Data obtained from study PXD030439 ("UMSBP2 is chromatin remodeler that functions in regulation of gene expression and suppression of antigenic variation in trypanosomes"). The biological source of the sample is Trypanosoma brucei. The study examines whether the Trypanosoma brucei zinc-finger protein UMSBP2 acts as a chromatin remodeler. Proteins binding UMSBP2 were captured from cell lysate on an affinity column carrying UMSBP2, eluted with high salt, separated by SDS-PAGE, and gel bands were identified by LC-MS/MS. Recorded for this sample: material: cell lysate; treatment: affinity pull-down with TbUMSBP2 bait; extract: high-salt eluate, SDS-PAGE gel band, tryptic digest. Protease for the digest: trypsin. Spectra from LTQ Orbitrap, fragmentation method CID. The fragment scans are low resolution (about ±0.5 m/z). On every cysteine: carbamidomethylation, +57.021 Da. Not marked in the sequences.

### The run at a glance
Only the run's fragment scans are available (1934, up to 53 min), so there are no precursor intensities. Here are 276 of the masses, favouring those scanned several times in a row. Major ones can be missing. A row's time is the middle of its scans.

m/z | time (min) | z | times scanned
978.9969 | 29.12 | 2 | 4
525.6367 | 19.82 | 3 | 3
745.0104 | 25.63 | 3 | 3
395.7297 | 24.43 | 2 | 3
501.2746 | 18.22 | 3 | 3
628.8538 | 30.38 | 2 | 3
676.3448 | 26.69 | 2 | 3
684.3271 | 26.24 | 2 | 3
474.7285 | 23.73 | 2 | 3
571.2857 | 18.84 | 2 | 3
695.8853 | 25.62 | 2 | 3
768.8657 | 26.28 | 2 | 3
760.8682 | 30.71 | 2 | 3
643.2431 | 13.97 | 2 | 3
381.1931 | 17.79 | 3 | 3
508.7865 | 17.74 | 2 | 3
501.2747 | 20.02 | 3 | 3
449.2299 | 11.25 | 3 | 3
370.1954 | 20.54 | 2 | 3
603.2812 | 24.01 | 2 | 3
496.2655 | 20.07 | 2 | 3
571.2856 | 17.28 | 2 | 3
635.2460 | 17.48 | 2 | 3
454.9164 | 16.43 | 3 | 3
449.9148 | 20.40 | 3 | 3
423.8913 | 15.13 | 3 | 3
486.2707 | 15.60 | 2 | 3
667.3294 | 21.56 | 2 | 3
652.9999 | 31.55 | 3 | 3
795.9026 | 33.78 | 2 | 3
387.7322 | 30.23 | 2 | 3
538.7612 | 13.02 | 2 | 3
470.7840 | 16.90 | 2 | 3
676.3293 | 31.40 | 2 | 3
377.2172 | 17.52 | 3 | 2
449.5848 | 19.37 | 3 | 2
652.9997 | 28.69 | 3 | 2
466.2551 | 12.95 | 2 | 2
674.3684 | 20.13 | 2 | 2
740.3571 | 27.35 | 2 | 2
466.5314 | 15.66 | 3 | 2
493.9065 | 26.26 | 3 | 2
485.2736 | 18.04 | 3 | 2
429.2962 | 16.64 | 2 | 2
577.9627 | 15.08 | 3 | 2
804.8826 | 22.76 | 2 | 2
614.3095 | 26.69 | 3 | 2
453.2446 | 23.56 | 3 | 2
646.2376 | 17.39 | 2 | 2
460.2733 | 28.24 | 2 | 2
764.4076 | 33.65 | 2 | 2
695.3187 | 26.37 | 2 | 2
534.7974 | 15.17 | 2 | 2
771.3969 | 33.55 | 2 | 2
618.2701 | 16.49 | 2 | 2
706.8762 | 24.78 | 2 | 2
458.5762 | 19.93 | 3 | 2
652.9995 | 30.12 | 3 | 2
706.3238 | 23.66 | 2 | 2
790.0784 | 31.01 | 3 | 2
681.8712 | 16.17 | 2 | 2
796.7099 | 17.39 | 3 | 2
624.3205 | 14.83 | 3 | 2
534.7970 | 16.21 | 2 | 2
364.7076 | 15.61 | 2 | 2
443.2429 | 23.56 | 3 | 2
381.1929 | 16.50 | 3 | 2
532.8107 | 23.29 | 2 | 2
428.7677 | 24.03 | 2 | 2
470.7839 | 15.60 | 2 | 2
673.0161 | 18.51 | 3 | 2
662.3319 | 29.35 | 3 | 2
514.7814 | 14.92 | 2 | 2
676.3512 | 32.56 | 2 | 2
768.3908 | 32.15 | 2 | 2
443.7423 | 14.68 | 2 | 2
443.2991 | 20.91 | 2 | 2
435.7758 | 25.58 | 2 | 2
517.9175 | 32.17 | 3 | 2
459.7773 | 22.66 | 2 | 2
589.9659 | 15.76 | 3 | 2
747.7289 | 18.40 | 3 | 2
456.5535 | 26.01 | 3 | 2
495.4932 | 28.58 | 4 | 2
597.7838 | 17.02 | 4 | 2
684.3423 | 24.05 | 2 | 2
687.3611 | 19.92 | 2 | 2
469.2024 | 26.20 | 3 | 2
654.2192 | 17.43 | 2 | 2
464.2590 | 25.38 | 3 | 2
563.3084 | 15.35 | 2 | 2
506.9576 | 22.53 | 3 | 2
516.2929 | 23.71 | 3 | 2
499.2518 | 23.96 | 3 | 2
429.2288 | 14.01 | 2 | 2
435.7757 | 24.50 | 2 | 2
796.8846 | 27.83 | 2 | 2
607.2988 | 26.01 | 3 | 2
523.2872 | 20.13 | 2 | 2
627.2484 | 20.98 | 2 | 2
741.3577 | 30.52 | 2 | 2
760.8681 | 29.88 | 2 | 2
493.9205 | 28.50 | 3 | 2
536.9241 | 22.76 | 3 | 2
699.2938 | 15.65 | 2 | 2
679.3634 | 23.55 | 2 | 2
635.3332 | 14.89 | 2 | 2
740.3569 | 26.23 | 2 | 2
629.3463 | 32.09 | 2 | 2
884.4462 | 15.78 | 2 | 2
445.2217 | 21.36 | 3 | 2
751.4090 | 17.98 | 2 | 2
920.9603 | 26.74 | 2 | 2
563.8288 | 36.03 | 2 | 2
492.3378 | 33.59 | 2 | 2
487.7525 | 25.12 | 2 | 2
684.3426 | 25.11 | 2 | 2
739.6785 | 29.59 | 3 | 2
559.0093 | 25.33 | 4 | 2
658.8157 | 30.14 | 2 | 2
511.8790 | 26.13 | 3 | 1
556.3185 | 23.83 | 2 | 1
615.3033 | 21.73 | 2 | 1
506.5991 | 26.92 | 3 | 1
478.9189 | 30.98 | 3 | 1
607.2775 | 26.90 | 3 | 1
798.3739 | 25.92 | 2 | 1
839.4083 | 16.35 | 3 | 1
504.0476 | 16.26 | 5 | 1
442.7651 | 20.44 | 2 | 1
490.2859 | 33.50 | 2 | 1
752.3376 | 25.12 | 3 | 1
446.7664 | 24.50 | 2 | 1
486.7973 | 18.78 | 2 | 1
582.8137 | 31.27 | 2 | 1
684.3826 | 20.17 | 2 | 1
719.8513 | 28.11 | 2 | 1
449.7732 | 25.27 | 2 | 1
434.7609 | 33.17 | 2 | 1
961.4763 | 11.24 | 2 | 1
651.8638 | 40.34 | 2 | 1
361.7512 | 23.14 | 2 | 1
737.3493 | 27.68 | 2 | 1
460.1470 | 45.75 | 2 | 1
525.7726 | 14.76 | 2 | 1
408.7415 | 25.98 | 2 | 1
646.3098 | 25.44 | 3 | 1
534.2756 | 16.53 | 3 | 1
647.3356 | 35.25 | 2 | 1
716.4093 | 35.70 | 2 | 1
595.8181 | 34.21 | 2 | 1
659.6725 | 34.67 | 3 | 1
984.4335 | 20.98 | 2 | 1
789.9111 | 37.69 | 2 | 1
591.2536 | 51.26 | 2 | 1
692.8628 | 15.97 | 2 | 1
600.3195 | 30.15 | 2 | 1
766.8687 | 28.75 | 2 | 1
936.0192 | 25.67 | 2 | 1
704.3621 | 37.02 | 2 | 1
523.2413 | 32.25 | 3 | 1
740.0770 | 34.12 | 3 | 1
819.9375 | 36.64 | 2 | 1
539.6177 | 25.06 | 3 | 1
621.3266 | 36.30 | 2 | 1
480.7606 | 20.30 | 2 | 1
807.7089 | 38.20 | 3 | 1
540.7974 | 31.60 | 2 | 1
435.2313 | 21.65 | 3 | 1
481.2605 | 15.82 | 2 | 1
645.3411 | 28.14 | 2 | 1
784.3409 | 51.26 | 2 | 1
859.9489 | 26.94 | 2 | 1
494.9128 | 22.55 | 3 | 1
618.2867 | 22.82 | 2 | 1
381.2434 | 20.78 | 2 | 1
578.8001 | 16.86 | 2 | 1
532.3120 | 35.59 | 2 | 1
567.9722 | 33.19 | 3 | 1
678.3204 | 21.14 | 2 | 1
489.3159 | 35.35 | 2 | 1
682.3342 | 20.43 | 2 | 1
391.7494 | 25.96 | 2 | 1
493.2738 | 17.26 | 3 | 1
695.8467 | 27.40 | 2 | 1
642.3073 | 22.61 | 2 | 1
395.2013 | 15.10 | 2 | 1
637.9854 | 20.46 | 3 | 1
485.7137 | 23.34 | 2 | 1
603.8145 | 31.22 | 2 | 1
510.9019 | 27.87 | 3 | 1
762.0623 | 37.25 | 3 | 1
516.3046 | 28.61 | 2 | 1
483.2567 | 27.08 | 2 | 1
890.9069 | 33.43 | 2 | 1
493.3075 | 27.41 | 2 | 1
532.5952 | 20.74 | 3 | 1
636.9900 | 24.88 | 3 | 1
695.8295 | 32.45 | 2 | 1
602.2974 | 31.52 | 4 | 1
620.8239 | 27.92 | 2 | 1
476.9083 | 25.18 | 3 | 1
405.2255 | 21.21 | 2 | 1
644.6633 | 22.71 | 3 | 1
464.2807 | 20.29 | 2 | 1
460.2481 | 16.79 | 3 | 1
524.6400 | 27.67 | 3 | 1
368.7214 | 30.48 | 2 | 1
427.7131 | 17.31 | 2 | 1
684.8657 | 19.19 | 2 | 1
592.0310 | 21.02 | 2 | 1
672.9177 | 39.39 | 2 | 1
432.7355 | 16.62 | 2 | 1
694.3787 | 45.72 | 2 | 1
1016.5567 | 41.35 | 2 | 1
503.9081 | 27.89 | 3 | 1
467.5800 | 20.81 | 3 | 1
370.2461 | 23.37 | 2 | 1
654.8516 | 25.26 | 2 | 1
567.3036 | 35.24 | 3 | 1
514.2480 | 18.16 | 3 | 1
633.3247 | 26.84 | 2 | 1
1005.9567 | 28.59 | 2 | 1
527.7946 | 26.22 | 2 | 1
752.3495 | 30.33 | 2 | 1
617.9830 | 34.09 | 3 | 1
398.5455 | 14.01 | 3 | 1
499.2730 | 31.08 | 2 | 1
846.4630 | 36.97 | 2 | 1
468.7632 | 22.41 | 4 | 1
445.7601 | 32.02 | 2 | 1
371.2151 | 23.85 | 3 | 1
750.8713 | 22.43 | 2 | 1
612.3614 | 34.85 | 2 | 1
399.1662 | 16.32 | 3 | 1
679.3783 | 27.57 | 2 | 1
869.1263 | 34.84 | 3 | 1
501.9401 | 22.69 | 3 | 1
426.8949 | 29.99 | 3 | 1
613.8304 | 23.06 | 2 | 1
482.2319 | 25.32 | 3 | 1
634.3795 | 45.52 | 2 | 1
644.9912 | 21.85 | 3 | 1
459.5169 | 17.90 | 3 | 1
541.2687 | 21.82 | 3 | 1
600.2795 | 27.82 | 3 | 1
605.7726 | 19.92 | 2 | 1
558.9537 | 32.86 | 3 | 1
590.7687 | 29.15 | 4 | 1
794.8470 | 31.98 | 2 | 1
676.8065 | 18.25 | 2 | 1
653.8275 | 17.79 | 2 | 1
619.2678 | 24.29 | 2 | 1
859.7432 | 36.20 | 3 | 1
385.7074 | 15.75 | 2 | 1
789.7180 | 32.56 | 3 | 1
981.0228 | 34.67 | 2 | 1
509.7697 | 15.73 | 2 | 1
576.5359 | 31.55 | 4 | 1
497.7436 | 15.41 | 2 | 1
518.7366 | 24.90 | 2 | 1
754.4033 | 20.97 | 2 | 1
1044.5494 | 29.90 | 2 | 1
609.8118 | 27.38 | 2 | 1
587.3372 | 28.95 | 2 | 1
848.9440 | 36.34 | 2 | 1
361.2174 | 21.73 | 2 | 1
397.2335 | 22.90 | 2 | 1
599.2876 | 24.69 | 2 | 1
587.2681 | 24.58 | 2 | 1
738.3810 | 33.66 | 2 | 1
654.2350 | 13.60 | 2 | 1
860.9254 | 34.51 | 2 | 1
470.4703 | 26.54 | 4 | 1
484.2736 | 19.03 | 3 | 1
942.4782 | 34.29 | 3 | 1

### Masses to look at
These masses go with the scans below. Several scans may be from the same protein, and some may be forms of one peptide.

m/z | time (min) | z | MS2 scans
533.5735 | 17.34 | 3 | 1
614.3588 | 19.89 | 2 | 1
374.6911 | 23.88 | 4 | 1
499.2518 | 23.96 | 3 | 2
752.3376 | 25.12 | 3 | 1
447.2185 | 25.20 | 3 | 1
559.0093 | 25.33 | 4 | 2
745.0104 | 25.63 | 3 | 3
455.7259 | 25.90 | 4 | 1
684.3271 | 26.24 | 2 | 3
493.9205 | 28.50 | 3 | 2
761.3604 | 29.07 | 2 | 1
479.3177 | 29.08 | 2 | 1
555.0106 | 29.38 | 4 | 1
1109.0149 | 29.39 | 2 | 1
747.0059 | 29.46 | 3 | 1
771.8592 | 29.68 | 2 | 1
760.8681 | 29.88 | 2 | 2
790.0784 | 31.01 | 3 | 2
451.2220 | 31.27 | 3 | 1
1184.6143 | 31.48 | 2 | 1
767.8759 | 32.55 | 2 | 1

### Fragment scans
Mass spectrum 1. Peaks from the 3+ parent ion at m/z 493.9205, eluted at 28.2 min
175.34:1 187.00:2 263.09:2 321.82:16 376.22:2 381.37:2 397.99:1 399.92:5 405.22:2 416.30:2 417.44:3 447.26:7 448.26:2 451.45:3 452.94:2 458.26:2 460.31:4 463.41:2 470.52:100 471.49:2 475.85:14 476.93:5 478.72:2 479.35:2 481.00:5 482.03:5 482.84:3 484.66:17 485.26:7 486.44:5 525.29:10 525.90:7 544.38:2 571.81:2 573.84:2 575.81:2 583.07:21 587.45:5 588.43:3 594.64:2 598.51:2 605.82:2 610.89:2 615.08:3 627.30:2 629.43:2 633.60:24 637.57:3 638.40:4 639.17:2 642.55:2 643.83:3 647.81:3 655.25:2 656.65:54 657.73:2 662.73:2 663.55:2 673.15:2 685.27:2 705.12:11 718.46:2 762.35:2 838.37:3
Ranked matches: {"APFDMFEPNKKR": "95%"}
Protein: Heat shock protein 83 (HSP83, P12861)
Ion assignments:
m/z 321.82: y5^2+
m/z 470.52: y11^3+
m/z 525.29: y8^2+ or b9^2+
m/z 583.07: y9^2+
m/z 642.55: y5
m/z 656.65: y10^2+
m/z 705.12: y11^2+
m/z 838.37: b7

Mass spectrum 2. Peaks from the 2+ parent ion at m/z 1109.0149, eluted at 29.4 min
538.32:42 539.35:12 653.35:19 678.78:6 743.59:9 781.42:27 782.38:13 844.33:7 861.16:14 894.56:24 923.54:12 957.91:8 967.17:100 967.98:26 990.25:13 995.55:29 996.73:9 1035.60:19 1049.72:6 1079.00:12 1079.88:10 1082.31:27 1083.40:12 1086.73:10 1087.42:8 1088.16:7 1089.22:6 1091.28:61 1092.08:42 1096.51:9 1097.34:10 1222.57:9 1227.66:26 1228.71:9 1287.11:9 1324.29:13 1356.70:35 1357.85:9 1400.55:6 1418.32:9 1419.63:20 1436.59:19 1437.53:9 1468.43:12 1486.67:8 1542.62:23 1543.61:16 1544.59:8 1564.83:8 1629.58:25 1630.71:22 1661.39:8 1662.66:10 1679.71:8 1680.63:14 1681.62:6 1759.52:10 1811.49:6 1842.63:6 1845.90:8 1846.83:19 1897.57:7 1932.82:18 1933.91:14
Ranked matches: {"FHSSESGEEMTTLKDYVTR": "99%"}
Protein: Heat shock protein 83 (HSP83, P12861)
Ion assignments:
m/z 538.32: y4
m/z 539.35: y4 isotope
m/z 653.35: y5
m/z 678.78: y11^2+
m/z 743.59: y12^2+
m/z 781.42: y6
m/z 782.38: y6 isotope
m/z 844.33: b8-NH3
m/z 894.56: y7
m/z 923.54: y16^2+
m/z 957.91: y17-H2O^2+
m/z 967.17: y17^2+
m/z 990.25: b9
m/z 995.55: y8
m/z 996.73: y8 isotope
m/z 1035.60: y18^2+
m/z 1096.51: y9
m/z 1222.57: b11
m/z 1227.66: y10
m/z 1228.71: y10 isotope
m/z 1356.70: y11
m/z 1357.85: y11 isotope
m/z 1436.59: b13
m/z 1437.53: b13 isotope
m/z 1542.62: y13
m/z 1543.61: y13 isotope
m/z 1564.83: b14
m/z 1662.66: b15-NH3
m/z 1679.71: b15
m/z 1842.63: b16
m/z 1845.90: y16
m/z 1932.82: y17
m/z 1933.91: y17 isotope

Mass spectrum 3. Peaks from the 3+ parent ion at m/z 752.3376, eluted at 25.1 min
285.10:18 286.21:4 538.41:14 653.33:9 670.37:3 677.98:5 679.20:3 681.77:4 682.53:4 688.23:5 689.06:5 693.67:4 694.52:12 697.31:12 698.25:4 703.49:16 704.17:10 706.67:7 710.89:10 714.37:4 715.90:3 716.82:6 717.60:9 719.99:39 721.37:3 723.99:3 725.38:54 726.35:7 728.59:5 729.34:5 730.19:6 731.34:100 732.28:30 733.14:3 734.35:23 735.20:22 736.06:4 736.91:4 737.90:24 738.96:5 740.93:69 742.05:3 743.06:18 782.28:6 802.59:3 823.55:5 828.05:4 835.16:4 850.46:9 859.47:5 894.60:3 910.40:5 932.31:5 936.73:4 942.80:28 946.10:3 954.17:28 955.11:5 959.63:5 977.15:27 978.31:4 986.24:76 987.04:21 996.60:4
Ranked matches: {"FHSSESGEEM[+15.9949]TTLKDYVTR + a sodium ion in place of a proton (+21.982 Da) (site open)": "40%"}
Protein: Heat shock protein 83 (HSP83, P12861), if the peptide is right
Ion assignments:
m/z 285.10: b2
m/z 538.41: y4
m/z 653.33: y5
m/z 694.52: b18^3+
m/z 697.31: b6
m/z 698.25: b6 isotope
m/z 703.49: y18^3+
m/z 737.90: b13^2+
m/z 823.55: y14^2+
m/z 850.46: b15-H2O^2+
m/z 859.47: b15^2+
m/z 894.60: y7
m/z 942.80: y16^2+
m/z 977.15: y17-H2O^2+
m/z 986.24: y17^2+

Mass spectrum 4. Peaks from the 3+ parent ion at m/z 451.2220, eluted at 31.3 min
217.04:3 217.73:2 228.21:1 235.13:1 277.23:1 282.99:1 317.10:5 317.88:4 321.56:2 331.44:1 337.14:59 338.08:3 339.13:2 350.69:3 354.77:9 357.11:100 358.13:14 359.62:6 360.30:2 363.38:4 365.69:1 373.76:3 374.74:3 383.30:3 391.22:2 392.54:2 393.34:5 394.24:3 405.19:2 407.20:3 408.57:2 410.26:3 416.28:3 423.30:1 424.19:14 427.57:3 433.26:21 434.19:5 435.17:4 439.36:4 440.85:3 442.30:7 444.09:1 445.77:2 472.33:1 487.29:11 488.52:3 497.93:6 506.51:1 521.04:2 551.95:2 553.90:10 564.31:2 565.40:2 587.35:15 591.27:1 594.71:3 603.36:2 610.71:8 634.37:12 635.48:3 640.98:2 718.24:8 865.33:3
Ranked matches: {"RAPFDMFEPNK": "99%"}
Protein: Heat shock protein 83 (HSP83, P12861)
Ion assignments:
m/z 359.62: b6^2+
m/z 383.30: y6^2+
m/z 424.19: b7-H2O^2+
m/z 433.26: b7^2+
m/z 440.85: y7^2+
m/z 487.29: y4
m/z 497.93: b8^2+
m/z 553.90: y9-H2O^2+
m/z 587.35: b5
m/z 634.37: y5
m/z 635.48: y5 isotope
m/z 718.24: b6
m/z 865.33: b7

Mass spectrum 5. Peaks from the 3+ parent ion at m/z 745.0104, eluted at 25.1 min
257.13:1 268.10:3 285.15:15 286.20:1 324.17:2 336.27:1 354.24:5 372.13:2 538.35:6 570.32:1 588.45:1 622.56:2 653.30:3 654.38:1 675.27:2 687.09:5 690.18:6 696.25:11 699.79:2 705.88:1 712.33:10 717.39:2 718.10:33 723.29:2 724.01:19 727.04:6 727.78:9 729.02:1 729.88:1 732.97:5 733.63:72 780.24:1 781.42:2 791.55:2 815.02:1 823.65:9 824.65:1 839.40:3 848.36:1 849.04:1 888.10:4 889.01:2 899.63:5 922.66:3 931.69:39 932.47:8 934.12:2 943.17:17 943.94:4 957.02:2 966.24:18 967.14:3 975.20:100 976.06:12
Against scan 2, this peptide measures about 15.99 Da heavier. Shared peaks include scan 2's y4, y5 and y6. Shifted by that mass, divided by the ion's charge: scan 2's y16^2+ to 931.69, y17^2+ to 975.20.
Ranked matches: {"FHSSESGEEM[+15.9949]TTLKDYVTR": "99%"}
Protein: Heat shock protein 83 (HSP83, P12861)
Ion assignments:
m/z 285.15: b2
m/z 354.24: b3-H2O
m/z 372.13: b3
m/z 538.35: y4
m/z 622.56: y10^2+
m/z 653.30: y5
m/z 654.38: y5 isotope
m/z 675.27: b6
m/z 696.25: y18^3+
m/z 718.10: b13-H2O^2+
m/z 727.04: b13^2+
m/z 781.42: y6
m/z 823.65: y14^2+
m/z 888.10: y15^2+
m/z 931.69: y16^2+
m/z 966.24: y17-H2O^2+
m/z 975.20: y17^2+

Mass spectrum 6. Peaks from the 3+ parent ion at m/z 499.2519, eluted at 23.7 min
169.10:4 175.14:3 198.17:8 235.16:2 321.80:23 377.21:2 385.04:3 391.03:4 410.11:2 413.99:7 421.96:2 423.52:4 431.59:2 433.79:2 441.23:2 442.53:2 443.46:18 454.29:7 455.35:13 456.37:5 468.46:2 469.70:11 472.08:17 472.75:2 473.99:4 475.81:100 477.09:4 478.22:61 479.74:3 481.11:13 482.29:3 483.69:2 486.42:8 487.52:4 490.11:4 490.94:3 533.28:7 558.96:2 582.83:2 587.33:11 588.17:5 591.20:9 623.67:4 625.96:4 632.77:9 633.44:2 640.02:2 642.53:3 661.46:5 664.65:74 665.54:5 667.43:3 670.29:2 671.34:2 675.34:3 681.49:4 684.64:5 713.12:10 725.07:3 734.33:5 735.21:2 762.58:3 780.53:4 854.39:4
Against scan 1, the neutral mass is about 15.99 Da heavier. Recurring here: scan 1's y5 and y5^2+. Moved by the same mass, divided by the ion's charge: scan 1's b7 to 854.39, y9^2+ to 591.20, y10^2+ to 664.65, y11^2+ to 713.12, y11^3+ to 475.81.
Ranked matches: {"APFDM[+15.9949]FEPNKKR": "95%"}
Protein: Heat shock protein 83 (HSP83, P12861)
Ion assignments:
m/z 169.10: b2
m/z 175.14: y1
m/z 321.80: y5^2+
m/z 443.46: y10^3+
m/z 469.70: y11-H2O^3+
m/z 475.81: y11^3+
m/z 591.20: y9^2+
m/z 642.53: y5
m/z 664.65: y10^2+
m/z 713.12: y11^2+
m/z 854.39: b7

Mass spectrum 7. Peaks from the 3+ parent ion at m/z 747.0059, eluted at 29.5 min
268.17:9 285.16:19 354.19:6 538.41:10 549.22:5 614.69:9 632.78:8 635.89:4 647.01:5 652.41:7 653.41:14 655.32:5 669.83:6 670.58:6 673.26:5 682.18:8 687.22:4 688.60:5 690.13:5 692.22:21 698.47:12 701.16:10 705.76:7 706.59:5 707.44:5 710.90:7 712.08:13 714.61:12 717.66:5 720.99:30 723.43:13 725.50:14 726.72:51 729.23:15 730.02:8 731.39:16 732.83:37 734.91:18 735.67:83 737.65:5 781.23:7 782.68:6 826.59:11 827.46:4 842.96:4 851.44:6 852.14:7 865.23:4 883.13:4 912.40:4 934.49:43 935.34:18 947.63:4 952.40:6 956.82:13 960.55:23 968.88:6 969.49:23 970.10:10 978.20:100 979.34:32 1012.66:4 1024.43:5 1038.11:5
Against scan 2, this peptide measures about 21.98 Da heavier. Shared peaks include that scan's y4 and y5. Moved by the same mass, divided by the ion's charge: scan 2's y16^2+ to 934.49, y17^2+ to 978.20.
Ranked matches: {"FHSSESGEEMTTLKDYVTR plus a sodium ion in place of a proton (+21.982 Da), site not determined": "90%"}
Protein: Heat shock protein 83 (HSP83, P12861)
Ion assignments:
m/z 285.16: b2
m/z 354.19: b3-H2O
m/z 538.41: y4
m/z 614.69: y10^2+
m/z 653.41: y5
m/z 673.26: b12^2+
m/z 720.99: b13-H2O^2+
m/z 826.59: y14^2+
m/z 851.44: b15^2+
m/z 865.23: b8-H2O
m/z 934.49: y16^2+
m/z 978.20: y17^2+

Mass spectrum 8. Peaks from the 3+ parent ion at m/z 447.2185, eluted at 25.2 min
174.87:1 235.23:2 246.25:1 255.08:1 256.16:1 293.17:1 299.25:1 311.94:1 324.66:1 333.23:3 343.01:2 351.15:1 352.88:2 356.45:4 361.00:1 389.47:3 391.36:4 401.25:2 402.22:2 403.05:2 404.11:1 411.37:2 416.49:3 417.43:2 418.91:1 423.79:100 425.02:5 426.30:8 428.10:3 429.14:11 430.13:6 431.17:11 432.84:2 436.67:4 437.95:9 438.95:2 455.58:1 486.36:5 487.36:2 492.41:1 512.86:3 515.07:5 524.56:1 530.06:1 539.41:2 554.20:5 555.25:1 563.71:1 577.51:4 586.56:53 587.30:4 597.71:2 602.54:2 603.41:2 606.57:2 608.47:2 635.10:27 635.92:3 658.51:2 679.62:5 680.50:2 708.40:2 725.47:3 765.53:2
Against scan 6, the neutral mass is about 156.10 Da lighter. Moved by the same mass, divided by the ion's charge: that scan's y5 to 486.36 (y4 here), y9^2+ to 512.86 (y8^2+ here), y10^2+ to 586.56 (y9^2+ here), y11^2+ to 635.10 (y10^2+ here), y11^3+ to 423.79 (y10^3+ here).
Ranked matches: {"APFDM[+15.9949]FEPNKK": "99%"}
Protein: Heat shock protein 83 (HSP83, P12861)
Ion assignments:
m/z 389.47: y3
m/z 423.79: y10^3+
m/z 431.17: b4
m/z 486.36: y4
m/z 487.36: y4 isotope
m/z 512.86: y8^2+
m/z 586.56: y9^2+
m/z 635.10: y10^2+
m/z 725.47: b6

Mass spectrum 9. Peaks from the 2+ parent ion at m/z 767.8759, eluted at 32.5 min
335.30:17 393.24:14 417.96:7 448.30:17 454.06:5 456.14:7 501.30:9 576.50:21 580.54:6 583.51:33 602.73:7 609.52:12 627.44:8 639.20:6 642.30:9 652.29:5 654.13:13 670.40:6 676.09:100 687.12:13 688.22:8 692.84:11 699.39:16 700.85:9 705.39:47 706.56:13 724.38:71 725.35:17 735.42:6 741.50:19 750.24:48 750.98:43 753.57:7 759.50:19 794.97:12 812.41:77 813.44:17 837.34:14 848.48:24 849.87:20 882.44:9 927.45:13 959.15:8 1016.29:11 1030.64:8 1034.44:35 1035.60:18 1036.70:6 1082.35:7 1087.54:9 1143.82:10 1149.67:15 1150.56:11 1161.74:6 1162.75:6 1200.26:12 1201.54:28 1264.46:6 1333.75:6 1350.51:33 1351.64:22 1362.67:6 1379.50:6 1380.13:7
Ranked matches: {"AISNDWE[+14.0157]EQLSTK": "90%"}
Protein: Heat shock protein 83 (HSP83, P12861)
Ion assignments:
m/z 335.30: y3
m/z 448.30: y4
m/z 501.30: b5
m/z 576.50: y5
m/z 670.40: b6-NH3
m/z 676.09: y11^2+
m/z 705.39: y6
m/z 706.56: y6 isotope
m/z 812.41: b7-H2O
m/z 813.44: b7-H2O isotope
m/z 848.48: y7
m/z 1034.44: y8
m/z 1035.60: y8 isotope
m/z 1087.54: b9
m/z 1149.67: y9
m/z 1150.56: y9 isotope
m/z 1333.75: y11-NH3
m/z 1350.51: y11
m/z 1351.64: y11 isotope

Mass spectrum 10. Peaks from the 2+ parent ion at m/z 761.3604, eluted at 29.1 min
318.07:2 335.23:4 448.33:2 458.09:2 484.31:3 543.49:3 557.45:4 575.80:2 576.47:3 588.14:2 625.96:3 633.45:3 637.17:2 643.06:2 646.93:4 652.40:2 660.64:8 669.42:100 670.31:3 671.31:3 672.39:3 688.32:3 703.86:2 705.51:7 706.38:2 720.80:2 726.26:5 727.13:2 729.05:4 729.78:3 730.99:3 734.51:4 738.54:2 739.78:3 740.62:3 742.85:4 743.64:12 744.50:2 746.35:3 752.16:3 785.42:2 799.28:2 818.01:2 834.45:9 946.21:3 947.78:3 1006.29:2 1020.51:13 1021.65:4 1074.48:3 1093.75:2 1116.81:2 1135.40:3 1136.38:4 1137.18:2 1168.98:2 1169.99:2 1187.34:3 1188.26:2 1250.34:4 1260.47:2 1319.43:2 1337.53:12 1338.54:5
Relative to scan 9, this peptide measures about 13.03 Da lighter. Shared peaks include that scan's y3, y4, y5 and y6. Moved by the same mass, divided by the ion's charge: scan 9's b9 to 1074.48, y11 to 1337.53, y11^2+ to 669.42.
Ranked matches: {"AISN[+0.9840]DWEEQLSTK": "95%"}
Protein: Heat shock protein 83 (HSP83, P12861)
Ion assignments:
m/z 335.23: y3
m/z 448.33: y4
m/z 484.31: b5-H2O
m/z 576.47: y5
m/z 625.96: y10^2+
m/z 669.42: y11^2+
m/z 671.31: b6-NH3
m/z 705.51: y6
m/z 706.38: y6 isotope
m/z 834.45: y7
m/z 946.21: b8
m/z 1020.51: y8
m/z 1021.65: y8 isotope
m/z 1074.48: b9
m/z 1337.53: y11
m/z 1338.54: y11 isotope

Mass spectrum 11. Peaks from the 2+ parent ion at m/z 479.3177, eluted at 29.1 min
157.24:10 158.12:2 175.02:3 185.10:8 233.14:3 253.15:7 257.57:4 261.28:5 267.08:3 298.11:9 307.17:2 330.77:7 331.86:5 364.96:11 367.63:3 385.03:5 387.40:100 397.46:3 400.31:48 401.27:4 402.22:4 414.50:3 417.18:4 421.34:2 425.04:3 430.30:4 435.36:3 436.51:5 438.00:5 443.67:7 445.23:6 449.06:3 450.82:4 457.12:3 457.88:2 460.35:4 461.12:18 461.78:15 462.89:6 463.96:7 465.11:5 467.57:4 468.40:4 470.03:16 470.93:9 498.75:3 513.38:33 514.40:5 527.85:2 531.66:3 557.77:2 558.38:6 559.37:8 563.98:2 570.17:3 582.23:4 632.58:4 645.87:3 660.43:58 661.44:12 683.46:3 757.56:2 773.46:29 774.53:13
Ranked matches: {"AILFLPKR": "99%"}
Protein: Heat shock protein 83 (HSP83, P12861)
Ion assignments:
m/z 157.24: a2 or y1-H2O
m/z 175.02: y1
m/z 185.10: b2
m/z 298.11: b3
m/z 387.40: y6^2+
m/z 400.31: y3
m/z 401.27: y3 isotope
m/z 445.23: b4
m/z 513.38: y4
m/z 514.40: y4 isotope
m/z 558.38: b5
m/z 660.43: y5
m/z 661.44: y5 isotope
m/z 773.46: y6
m/z 774.53: y6 isotope

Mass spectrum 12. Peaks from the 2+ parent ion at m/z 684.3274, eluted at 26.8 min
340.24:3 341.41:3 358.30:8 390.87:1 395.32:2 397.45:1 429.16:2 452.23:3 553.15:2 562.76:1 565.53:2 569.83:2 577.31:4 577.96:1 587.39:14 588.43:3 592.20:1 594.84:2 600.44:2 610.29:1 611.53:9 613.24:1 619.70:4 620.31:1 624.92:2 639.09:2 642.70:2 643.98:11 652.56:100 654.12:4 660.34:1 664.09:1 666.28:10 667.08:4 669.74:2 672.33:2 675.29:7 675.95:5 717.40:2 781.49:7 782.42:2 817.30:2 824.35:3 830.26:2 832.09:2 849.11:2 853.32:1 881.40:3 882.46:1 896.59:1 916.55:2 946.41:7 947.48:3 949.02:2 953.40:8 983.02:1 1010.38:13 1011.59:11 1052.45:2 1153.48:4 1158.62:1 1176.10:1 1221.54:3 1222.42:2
Ranked matches: {"RAPFDM[+15.9949]FEPNK": "99%"}
Protein: Heat shock protein 83 (HSP83, P12861)
Ion assignments:
m/z 340.24: y3-H2O
m/z 358.30: y3
m/z 587.39: b5
m/z 588.43: b5 isotope
m/z 611.53: b10^2+
m/z 781.49: y6
m/z 782.42: y6 isotope
m/z 881.40: b7
m/z 882.46: b7 isotope
m/z 1010.38: b8
m/z 1221.54: b10
m/z 1222.42: b10 isotope

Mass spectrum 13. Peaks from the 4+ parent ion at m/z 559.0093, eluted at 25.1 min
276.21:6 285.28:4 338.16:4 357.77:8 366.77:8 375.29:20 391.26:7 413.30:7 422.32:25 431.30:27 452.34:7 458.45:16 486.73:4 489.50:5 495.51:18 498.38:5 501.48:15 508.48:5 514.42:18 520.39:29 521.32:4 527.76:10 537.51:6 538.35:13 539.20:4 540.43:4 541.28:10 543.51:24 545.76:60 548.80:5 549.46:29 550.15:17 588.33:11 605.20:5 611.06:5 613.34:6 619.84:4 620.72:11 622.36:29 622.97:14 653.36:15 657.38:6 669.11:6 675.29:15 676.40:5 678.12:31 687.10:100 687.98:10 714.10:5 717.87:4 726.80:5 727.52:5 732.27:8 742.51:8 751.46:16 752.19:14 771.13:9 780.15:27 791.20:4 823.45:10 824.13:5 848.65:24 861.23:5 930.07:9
The same neutral mass as scan 5, in a different charge state and at about the same time. Recurring here: scan 5's b2, b6, b13^2+, y4, y5, y10^2+ and y14^2+.
Ranked matches: {"FHSSESGEEM[+15.9949]TTLKDYVTR": "99%"}
Protein: Heat shock protein 83 (HSP83, P12861)
Ion assignments:
m/z 276.21: y2
m/z 285.28: b2
m/z 338.16: b6^2+
m/z 366.77: b7^2+
m/z 375.29: y3
m/z 391.26: y6^2+
m/z 431.30: b8^2+ or a4
m/z 458.45: y11^3+
m/z 498.38: y8^2+
m/z 501.48: y12^3+
m/z 520.39: y13^3+ or y4-H2O
m/z 538.35: y4
m/z 539.20: y4 isotope
m/z 548.80: y9^2+
m/z 588.33: b5
m/z 619.84: b11^2+
m/z 622.36: y10^2+
m/z 653.36: y5
m/z 657.38: b6-H2O
m/z 675.29: b6
m/z 676.40: b6 isotope
m/z 678.12: y11-H2O^2+
m/z 687.10: y11^2+
m/z 726.80: b13^2+
m/z 732.27: b7
m/z 751.46: y12^2+
m/z 780.15: y13^2+
m/z 823.45: y14^2+
m/z 848.65: b15^2+
m/z 930.07: b16^2+

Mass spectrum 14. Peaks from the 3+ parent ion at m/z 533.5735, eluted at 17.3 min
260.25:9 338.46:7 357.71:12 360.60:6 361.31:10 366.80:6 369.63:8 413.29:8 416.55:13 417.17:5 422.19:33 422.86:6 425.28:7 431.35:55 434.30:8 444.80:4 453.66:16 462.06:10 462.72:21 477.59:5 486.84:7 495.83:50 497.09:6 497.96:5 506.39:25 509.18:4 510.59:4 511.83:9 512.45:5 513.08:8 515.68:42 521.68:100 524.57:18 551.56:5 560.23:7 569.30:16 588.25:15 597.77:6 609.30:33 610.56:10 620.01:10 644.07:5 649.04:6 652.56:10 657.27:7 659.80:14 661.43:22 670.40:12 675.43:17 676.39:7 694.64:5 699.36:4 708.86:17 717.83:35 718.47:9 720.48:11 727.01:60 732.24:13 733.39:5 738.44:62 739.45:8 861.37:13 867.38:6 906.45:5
Compared with scan 13, this peptide measures about 634.31 Da lighter. The peaks in common include that scan's b5, b6, b7, b7^2+, b11^2+ and b13^2+. Shifted by that mass, divided by the ion's charge: that scan's y12^2+ to 434.30 (y7^2+ here), y13^2+ to 462.72 (y8^2+ here), y14^2+ to 506.39 (y9^2+ here).
Ranked matches: {"FHSSESGEEM[+15.9949]TTLK": "99%"}
Protein: Heat shock protein 83 (HSP83, P12861)
Ion assignments:
m/z 260.25: y2
m/z 357.71: b7-H2O^2+
m/z 361.31: y3
m/z 366.80: b7^2+
m/z 422.19: b8-H2O^2+
m/z 431.35: b8^2+
m/z 434.30: y7^2+
m/z 462.72: y8^2+
m/z 495.83: b9^2+
m/z 506.39: y9^2+
m/z 569.30: b10^2+
m/z 588.25: b5
m/z 609.30: y5
m/z 620.01: b11^2+
m/z 657.27: b6-H2O
m/z 661.43: b12-H2O^2+
m/z 670.40: b12^2+
m/z 675.43: b6
m/z 676.39: b6 isotope
m/z 720.48: y6-H2O
m/z 727.01: b13^2+
m/z 732.24: b7
m/z 733.39: b7 isotope
m/z 738.44: y6
m/z 739.45: y6 isotope
m/z 861.37: b8
m/z 867.38: y7

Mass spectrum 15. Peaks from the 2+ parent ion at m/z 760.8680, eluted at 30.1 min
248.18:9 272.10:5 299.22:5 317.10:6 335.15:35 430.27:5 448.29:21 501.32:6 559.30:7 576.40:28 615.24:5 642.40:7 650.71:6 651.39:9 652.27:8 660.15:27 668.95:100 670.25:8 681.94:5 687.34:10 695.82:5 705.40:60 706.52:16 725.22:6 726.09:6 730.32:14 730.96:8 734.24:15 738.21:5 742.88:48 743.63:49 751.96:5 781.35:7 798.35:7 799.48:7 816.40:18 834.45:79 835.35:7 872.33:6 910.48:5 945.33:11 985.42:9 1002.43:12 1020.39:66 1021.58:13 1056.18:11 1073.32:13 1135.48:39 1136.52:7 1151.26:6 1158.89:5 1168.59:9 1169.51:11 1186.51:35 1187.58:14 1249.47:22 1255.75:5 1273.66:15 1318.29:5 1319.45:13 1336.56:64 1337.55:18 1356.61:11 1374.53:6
Compared with scan 10, the neutral mass is about 0.98 Da lighter. Recurring here: that scan's y3, y4, y5, y6, y7, y8 and y11^2+.
Ranked matches: {"AISNDWEEQLSTK": "99%"}
Protein: Heat shock protein 83 (HSP83, P12861)
Ion assignments:
m/z 248.18: y2
m/z 272.10: b3
m/z 317.10: y3-H2O
m/z 335.15: y3
m/z 430.27: y4-H2O
m/z 448.29: y4
m/z 501.32: b5
m/z 576.40: y5
m/z 668.95: y11^2+
m/z 670.25: b6-NH3
m/z 687.34: b6
m/z 705.40: y6
m/z 706.52: y6 isotope
m/z 725.22: y12^2+
m/z 751.96: precursor-H2O^2+
m/z 798.35: b7-H2O
m/z 816.40: b7
m/z 834.45: y7
m/z 835.35: y7 isotope
m/z 945.33: b8
m/z 1002.43: y8-H2O
m/z 1020.39: y8
m/z 1021.58: y8 isotope
m/z 1073.32: b9
m/z 1135.48: y9
m/z 1136.52: y9 isotope
m/z 1168.59: b10-H2O
m/z 1169.51: b10-NH3
m/z 1186.51: b10
m/z 1187.58: b10 isotope
m/z 1249.47: y10
m/z 1273.66: b11
m/z 1319.45: y11-NH3
m/z 1336.56: y11
m/z 1337.55: y11 isotope
m/z 1356.61: b12-H2O
m/z 1374.53: b12

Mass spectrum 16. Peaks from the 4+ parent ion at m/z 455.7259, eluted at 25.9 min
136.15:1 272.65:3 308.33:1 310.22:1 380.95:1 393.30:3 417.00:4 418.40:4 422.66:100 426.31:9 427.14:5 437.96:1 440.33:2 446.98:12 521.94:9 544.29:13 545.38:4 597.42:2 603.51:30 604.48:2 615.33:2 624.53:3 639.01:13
Ranked matches: {"DPKDVTKEEYASFYK": "90%"}
Protein: Heat shock protein 83 (HSP83, P12861)
Ion assignments:
m/z 272.65: y4^2+
m/z 422.66: y10^3+
m/z 426.31: b11^3+
m/z 521.94: b9^2+
m/z 544.29: y4
m/z 545.38: y4 isotope
m/z 597.42: y5-H2O
m/z 603.51: b10^2+
m/z 615.33: y5
m/z 624.53: y10-H2O^2+
m/z 639.01: b11^2+

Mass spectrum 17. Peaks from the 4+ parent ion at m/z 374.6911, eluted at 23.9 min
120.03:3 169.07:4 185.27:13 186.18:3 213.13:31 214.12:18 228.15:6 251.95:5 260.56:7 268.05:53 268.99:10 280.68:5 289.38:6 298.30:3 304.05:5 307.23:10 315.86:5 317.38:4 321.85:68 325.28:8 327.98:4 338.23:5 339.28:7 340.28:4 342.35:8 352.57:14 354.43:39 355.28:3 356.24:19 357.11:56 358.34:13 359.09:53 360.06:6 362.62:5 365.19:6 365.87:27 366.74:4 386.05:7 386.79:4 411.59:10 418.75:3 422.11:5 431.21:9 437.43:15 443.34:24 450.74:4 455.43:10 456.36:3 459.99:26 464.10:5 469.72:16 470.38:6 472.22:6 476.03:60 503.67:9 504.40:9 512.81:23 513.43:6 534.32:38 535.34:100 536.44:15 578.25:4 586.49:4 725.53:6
The same neutral mass as scan 6, at another charge and at about the same time. Recurring here: that scan's b2, y5^2+ and y10^3+.
Ranked matches: {"APFDM[+15.9949]FEPNKKR": "95%"}
Protein: Heat shock protein 83 (HSP83, P12861)
Ion assignments:
m/z 120.03: Imm-F
m/z 169.07: b2
m/z 307.23: y7^3+
m/z 321.85: y5^2+
m/z 354.43: b6-H2O^2+
m/z 356.24: y8^3+
m/z 431.21: y3 or b4
m/z 443.34: y10^3+
m/z 459.99: y7^2+
m/z 476.03: b8^2+ or y11^3+
m/z 578.25: b5

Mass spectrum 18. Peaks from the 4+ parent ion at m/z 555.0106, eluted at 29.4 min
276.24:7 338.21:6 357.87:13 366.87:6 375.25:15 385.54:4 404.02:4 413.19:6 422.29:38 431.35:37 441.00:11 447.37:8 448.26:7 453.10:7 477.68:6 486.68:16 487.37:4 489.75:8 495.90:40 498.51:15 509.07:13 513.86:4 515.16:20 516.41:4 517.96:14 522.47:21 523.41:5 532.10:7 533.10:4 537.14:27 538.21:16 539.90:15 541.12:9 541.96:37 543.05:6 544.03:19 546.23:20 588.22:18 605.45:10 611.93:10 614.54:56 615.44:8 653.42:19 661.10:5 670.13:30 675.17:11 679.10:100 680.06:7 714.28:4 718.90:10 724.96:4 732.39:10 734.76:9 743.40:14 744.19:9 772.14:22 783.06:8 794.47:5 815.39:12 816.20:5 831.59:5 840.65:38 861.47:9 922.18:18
The same neutral mass as scan 2, in a different charge state and at about the same time. Recurring here: scan 2's y5, y11^2+ and y12^2+.
Ranked matches: {"FHSSESGEEMTTLKDYVTR": "99%"}
Protein: Heat shock protein 83 (HSP83, P12861)
Ion assignments:
m/z 276.24: y2
m/z 338.21: b6^2+
m/z 375.25: y3
m/z 431.35: b8^2+
m/z 495.90: b9^2+
m/z 498.51: y8^2+
m/z 515.16: y13^3+
m/z 522.47: b14^3+
m/z 588.22: b5
m/z 611.93: b11^2+
m/z 614.54: y10^2+
m/z 653.42: y5
m/z 675.17: b6
m/z 679.10: y11^2+
m/z 714.28: b7-H2O
m/z 718.90: b13^2+
m/z 732.39: b7
m/z 743.40: y12^2+
m/z 772.14: y13^2+
m/z 783.06: b14^2+
m/z 815.39: y14^2+
m/z 840.65: b15^2+
m/z 861.47: b8
m/z 922.18: b16^2+

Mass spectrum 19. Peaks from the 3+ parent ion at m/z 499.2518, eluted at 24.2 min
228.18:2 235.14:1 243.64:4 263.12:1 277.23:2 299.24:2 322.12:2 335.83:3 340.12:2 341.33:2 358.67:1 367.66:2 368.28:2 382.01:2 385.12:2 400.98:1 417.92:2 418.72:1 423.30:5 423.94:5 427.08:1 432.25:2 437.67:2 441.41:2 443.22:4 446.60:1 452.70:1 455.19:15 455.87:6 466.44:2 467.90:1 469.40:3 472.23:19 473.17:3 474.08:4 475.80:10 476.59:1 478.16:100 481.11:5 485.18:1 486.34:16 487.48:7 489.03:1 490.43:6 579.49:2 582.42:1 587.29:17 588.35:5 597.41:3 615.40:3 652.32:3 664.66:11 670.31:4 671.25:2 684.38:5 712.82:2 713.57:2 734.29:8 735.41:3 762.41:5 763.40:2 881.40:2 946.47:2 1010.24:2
Ranked matches: {"RAPFDM[+15.9949]FEPNKK": "99%"}
Protein: Heat shock protein 83 (HSP83, P12861)
Ion assignments:
m/z 243.64: y4^2+
m/z 455.19: y7^2+ or b4-NH3
m/z 472.23: b4
m/z 473.17: b4 isotope
m/z 486.34: y4
m/z 487.48: y4 isotope
m/z 587.29: b5
m/z 588.35: b5 isotope
m/z 597.41: y5-H2O
m/z 615.40: y5
m/z 670.31: y11^2+
m/z 734.29: b6
m/z 735.41: b6 isotope
m/z 762.41: y6
m/z 763.40: y6 isotope

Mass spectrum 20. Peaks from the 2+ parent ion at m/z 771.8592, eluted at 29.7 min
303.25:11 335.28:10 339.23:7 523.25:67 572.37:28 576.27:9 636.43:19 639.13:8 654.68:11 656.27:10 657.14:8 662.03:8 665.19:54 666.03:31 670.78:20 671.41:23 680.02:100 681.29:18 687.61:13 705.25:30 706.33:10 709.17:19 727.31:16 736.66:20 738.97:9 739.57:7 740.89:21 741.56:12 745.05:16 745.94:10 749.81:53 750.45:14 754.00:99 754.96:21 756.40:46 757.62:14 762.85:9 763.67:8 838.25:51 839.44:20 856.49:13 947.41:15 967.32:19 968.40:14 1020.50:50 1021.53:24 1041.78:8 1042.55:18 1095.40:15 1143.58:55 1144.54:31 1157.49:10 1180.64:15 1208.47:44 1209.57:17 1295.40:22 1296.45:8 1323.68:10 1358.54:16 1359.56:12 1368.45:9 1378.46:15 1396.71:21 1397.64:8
Relative to scan 15, this peptide measures about 21.98 Da heavier. Recurring here: that scan's y3, y5, y6 and y8. Shifted by that mass: scan 15's b5 to 523.25, b6 to 709.17, b7 to 838.25, b8 to 967.32, b9 to 1095.40.
Ranked matches: {"AISNDWEEQLSTK, carrying a sodium ion in place of a proton (+21.982 Da) at an undetermined site": "90%"}
Protein: Heat shock protein 83 (HSP83, P12861)
Ion assignments:
m/z 335.28: y3
m/z 523.25: b5
m/z 576.27: y5
m/z 636.43: y10^2+
m/z 680.02: y11^2+
m/z 705.25: y6
m/z 706.33: y6 isotope
m/z 709.17: b6
m/z 762.85: precursor-H2O^2+
m/z 838.25: b7
m/z 839.44: b7 isotope
m/z 967.32: b8
m/z 968.40: b8 isotope
m/z 1020.50: y8
m/z 1021.53: y8 isotope
m/z 1095.40: b9
m/z 1157.49: y9
m/z 1208.47: b10
m/z 1209.57: b10 isotope
m/z 1295.40: b11
m/z 1296.45: b11 isotope
m/z 1358.54: y11
m/z 1359.56: y11 isotope
m/z 1378.46: b12-H2O
m/z 1396.71: b12
m/z 1397.64: b12 isotope

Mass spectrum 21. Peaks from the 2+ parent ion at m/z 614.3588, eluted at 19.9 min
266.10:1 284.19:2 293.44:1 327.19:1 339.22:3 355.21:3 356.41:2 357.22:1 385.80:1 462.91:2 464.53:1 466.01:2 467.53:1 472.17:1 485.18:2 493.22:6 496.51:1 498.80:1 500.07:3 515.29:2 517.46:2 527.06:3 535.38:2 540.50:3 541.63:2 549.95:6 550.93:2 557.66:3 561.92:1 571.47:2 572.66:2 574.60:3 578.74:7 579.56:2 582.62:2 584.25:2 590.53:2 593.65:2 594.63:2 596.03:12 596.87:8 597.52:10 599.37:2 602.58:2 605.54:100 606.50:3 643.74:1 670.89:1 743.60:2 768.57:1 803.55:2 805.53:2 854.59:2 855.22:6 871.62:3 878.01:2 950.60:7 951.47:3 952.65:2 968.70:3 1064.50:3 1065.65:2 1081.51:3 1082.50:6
Ranked matches: {"ENLQQNKILK": "99%"}
Protein: Heat shock protein 83 (HSP83, P12861)
Ion assignments:
m/z 339.22: b3-H2O
m/z 355.21: y3-H2O
m/z 485.18: b4
m/z 549.95: y9^2+
m/z 596.03: b5-NH3
m/z 597.52: y5-H2O
m/z 605.54: precursor-H2O^2+
m/z 871.62: y7
m/z 950.60: b8-H2O
m/z 968.70: b8
m/z 1064.50: b9-NH3
m/z 1065.65: b9-NH3 isotope
m/z 1081.51: b9

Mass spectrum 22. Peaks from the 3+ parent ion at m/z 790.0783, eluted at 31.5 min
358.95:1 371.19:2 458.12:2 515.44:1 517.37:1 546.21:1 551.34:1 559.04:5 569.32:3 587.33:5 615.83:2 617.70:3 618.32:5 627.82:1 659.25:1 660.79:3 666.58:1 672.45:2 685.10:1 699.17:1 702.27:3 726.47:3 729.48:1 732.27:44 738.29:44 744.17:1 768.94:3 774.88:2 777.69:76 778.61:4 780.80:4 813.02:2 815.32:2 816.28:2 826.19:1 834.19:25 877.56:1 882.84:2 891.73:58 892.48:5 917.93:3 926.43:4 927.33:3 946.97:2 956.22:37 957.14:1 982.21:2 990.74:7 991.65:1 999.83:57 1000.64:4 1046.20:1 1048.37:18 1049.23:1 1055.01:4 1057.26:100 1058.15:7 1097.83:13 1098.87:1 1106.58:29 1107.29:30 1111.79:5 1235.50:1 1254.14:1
Ranked matches: {"GVVDSEDLPLNISRENLQQNK": "99%"}
Protein: Heat shock protein 83 (HSP83, P12861)
Ion assignments:
m/z 458.12: b5
m/z 569.32: b6-H2O
m/z 587.33: b6
m/z 672.45: y11^2+
m/z 702.27: b7
m/z 726.47: y6-H2O
m/z 738.29: y19^3+
m/z 777.69: y13^2+
m/z 834.19: y14^2+
m/z 891.73: y15^2+
m/z 926.43: b17^2+
m/z 946.97: y16-H2O^2+
m/z 956.22: y16^2+
m/z 999.83: y17^2+
m/z 1048.37: y18-H2O^2+ or y18-NH3^2+
m/z 1057.26: y18^2+
m/z 1097.83: y19-H2O^2+
m/z 1106.58: y19^2+
m/z 1111.79: b20^2+

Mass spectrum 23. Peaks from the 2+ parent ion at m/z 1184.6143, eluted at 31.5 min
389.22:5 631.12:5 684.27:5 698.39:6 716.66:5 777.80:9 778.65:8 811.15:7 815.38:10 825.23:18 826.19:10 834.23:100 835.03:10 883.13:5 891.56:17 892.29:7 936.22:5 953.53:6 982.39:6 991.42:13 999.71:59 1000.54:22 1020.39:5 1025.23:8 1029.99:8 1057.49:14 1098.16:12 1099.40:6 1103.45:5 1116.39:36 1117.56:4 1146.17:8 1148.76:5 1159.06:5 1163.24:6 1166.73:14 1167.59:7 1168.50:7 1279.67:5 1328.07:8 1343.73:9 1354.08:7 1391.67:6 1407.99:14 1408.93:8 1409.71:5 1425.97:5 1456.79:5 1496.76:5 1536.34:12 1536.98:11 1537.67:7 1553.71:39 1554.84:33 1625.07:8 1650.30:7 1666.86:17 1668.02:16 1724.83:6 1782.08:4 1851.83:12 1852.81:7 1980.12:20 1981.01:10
The same neutral mass as scan 22, in a different charge state and at about the same time. Recurring here: scan 22's y13^2+, y14^2+, y15^2+, y17^2+ and y18^2+.
Ranked matches: {"GVVDSEDLPLNISRENLQQNK": "99%"}
Protein: Heat shock protein 83 (HSP83, P12861)
Ion assignments:
m/z 389.22: y3
m/z 684.27: b7-H2O
m/z 777.80: y13^2+
m/z 815.38: b8
m/z 834.23: y14^2+
m/z 891.56: y15^2+
m/z 999.71: y17^2+
m/z 1025.23: b10
m/z 1057.49: y18^2+
m/z 1116.39: y9
m/z 1117.56: y9 isotope
m/z 1343.73: y11
m/z 1456.79: y12
m/z 1553.71: y13
m/z 1554.84: y13 isotope
m/z 1666.86: y14
m/z 1668.02: y14 isotope
m/z 1782.08: y15
m/z 1851.83: b17
m/z 1852.81: b17 isotope
m/z 1980.12: b18
m/z 1981.01: b18 isotope

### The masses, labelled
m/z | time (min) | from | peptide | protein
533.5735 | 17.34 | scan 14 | FHSSESGEEM[+15.9949]TTLK | HSP83
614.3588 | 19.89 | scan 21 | ENLQQNKILK | HSP83
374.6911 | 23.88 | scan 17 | APFDM[+15.9949]FEPNKKR | HSP83
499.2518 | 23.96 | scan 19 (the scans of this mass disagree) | RAPFDM[+15.9949]FEPNKK | HSP83
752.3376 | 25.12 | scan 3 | FHSSESGEEM[+15.9949]TTLKDYVTR + a sodium ion in place of a proton (+21.982 Da) (site open) (only a guess) | HSP83, if the peptide is right
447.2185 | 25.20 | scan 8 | APFDM[+15.9949]FEPNKK | HSP83
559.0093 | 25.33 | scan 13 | FHSSESGEEM[+15.9949]TTLKDYVTR | HSP83
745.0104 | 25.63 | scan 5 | FHSSESGEEM[+15.9949]TTLKDYVTR | HSP83
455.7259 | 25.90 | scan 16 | DPKDVTKEEYASFYK | HSP83
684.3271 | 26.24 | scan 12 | RAPFDM[+15.9949]FEPNK | HSP83
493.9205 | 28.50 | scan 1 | APFDMFEPNKKR | HSP83
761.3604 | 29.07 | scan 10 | AISN[+0.9840]DWEEQLSTK | HSP83
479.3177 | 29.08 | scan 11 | AILFLPKR | HSP83
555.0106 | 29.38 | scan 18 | FHSSESGEEMTTLKDYVTR | HSP83
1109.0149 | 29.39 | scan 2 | FHSSESGEEMTTLKDYVTR | HSP83
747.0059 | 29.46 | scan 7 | FHSSESGEEMTTLKDYVTR with a sodium ion in place of a proton (+21.982 Da); the site is not settled | HSP83
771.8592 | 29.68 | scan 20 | AISNDWEEQLSTK + a sodium ion in place of a proton (+21.982 Da) (site open) | HSP83
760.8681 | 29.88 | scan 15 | AISNDWEEQLSTK | HSP83
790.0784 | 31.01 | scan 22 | GVVDSEDLPLNISRENLQQNK | HSP83
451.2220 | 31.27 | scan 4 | RAPFDMFEPNK | HSP83
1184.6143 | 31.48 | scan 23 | GVVDSEDLPLNISRENLQQNK | HSP83
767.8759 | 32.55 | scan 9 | AISNDWE[+14.0157]EQLSTK | HSP83

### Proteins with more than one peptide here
- Scans 1, 2, 4, 5, 6, 7, 8, 9, 10, 11, 12, 13, 14, 15, 16, 17, 18, 19, 20, 21, 22 and 23: 11 peptides of Heat shock protein 83 (HSP83, P12861). These scans cover residues 275-302, 314-333, 362-385 and 440-458 of its 703 residues. Scan 3 may belong here too.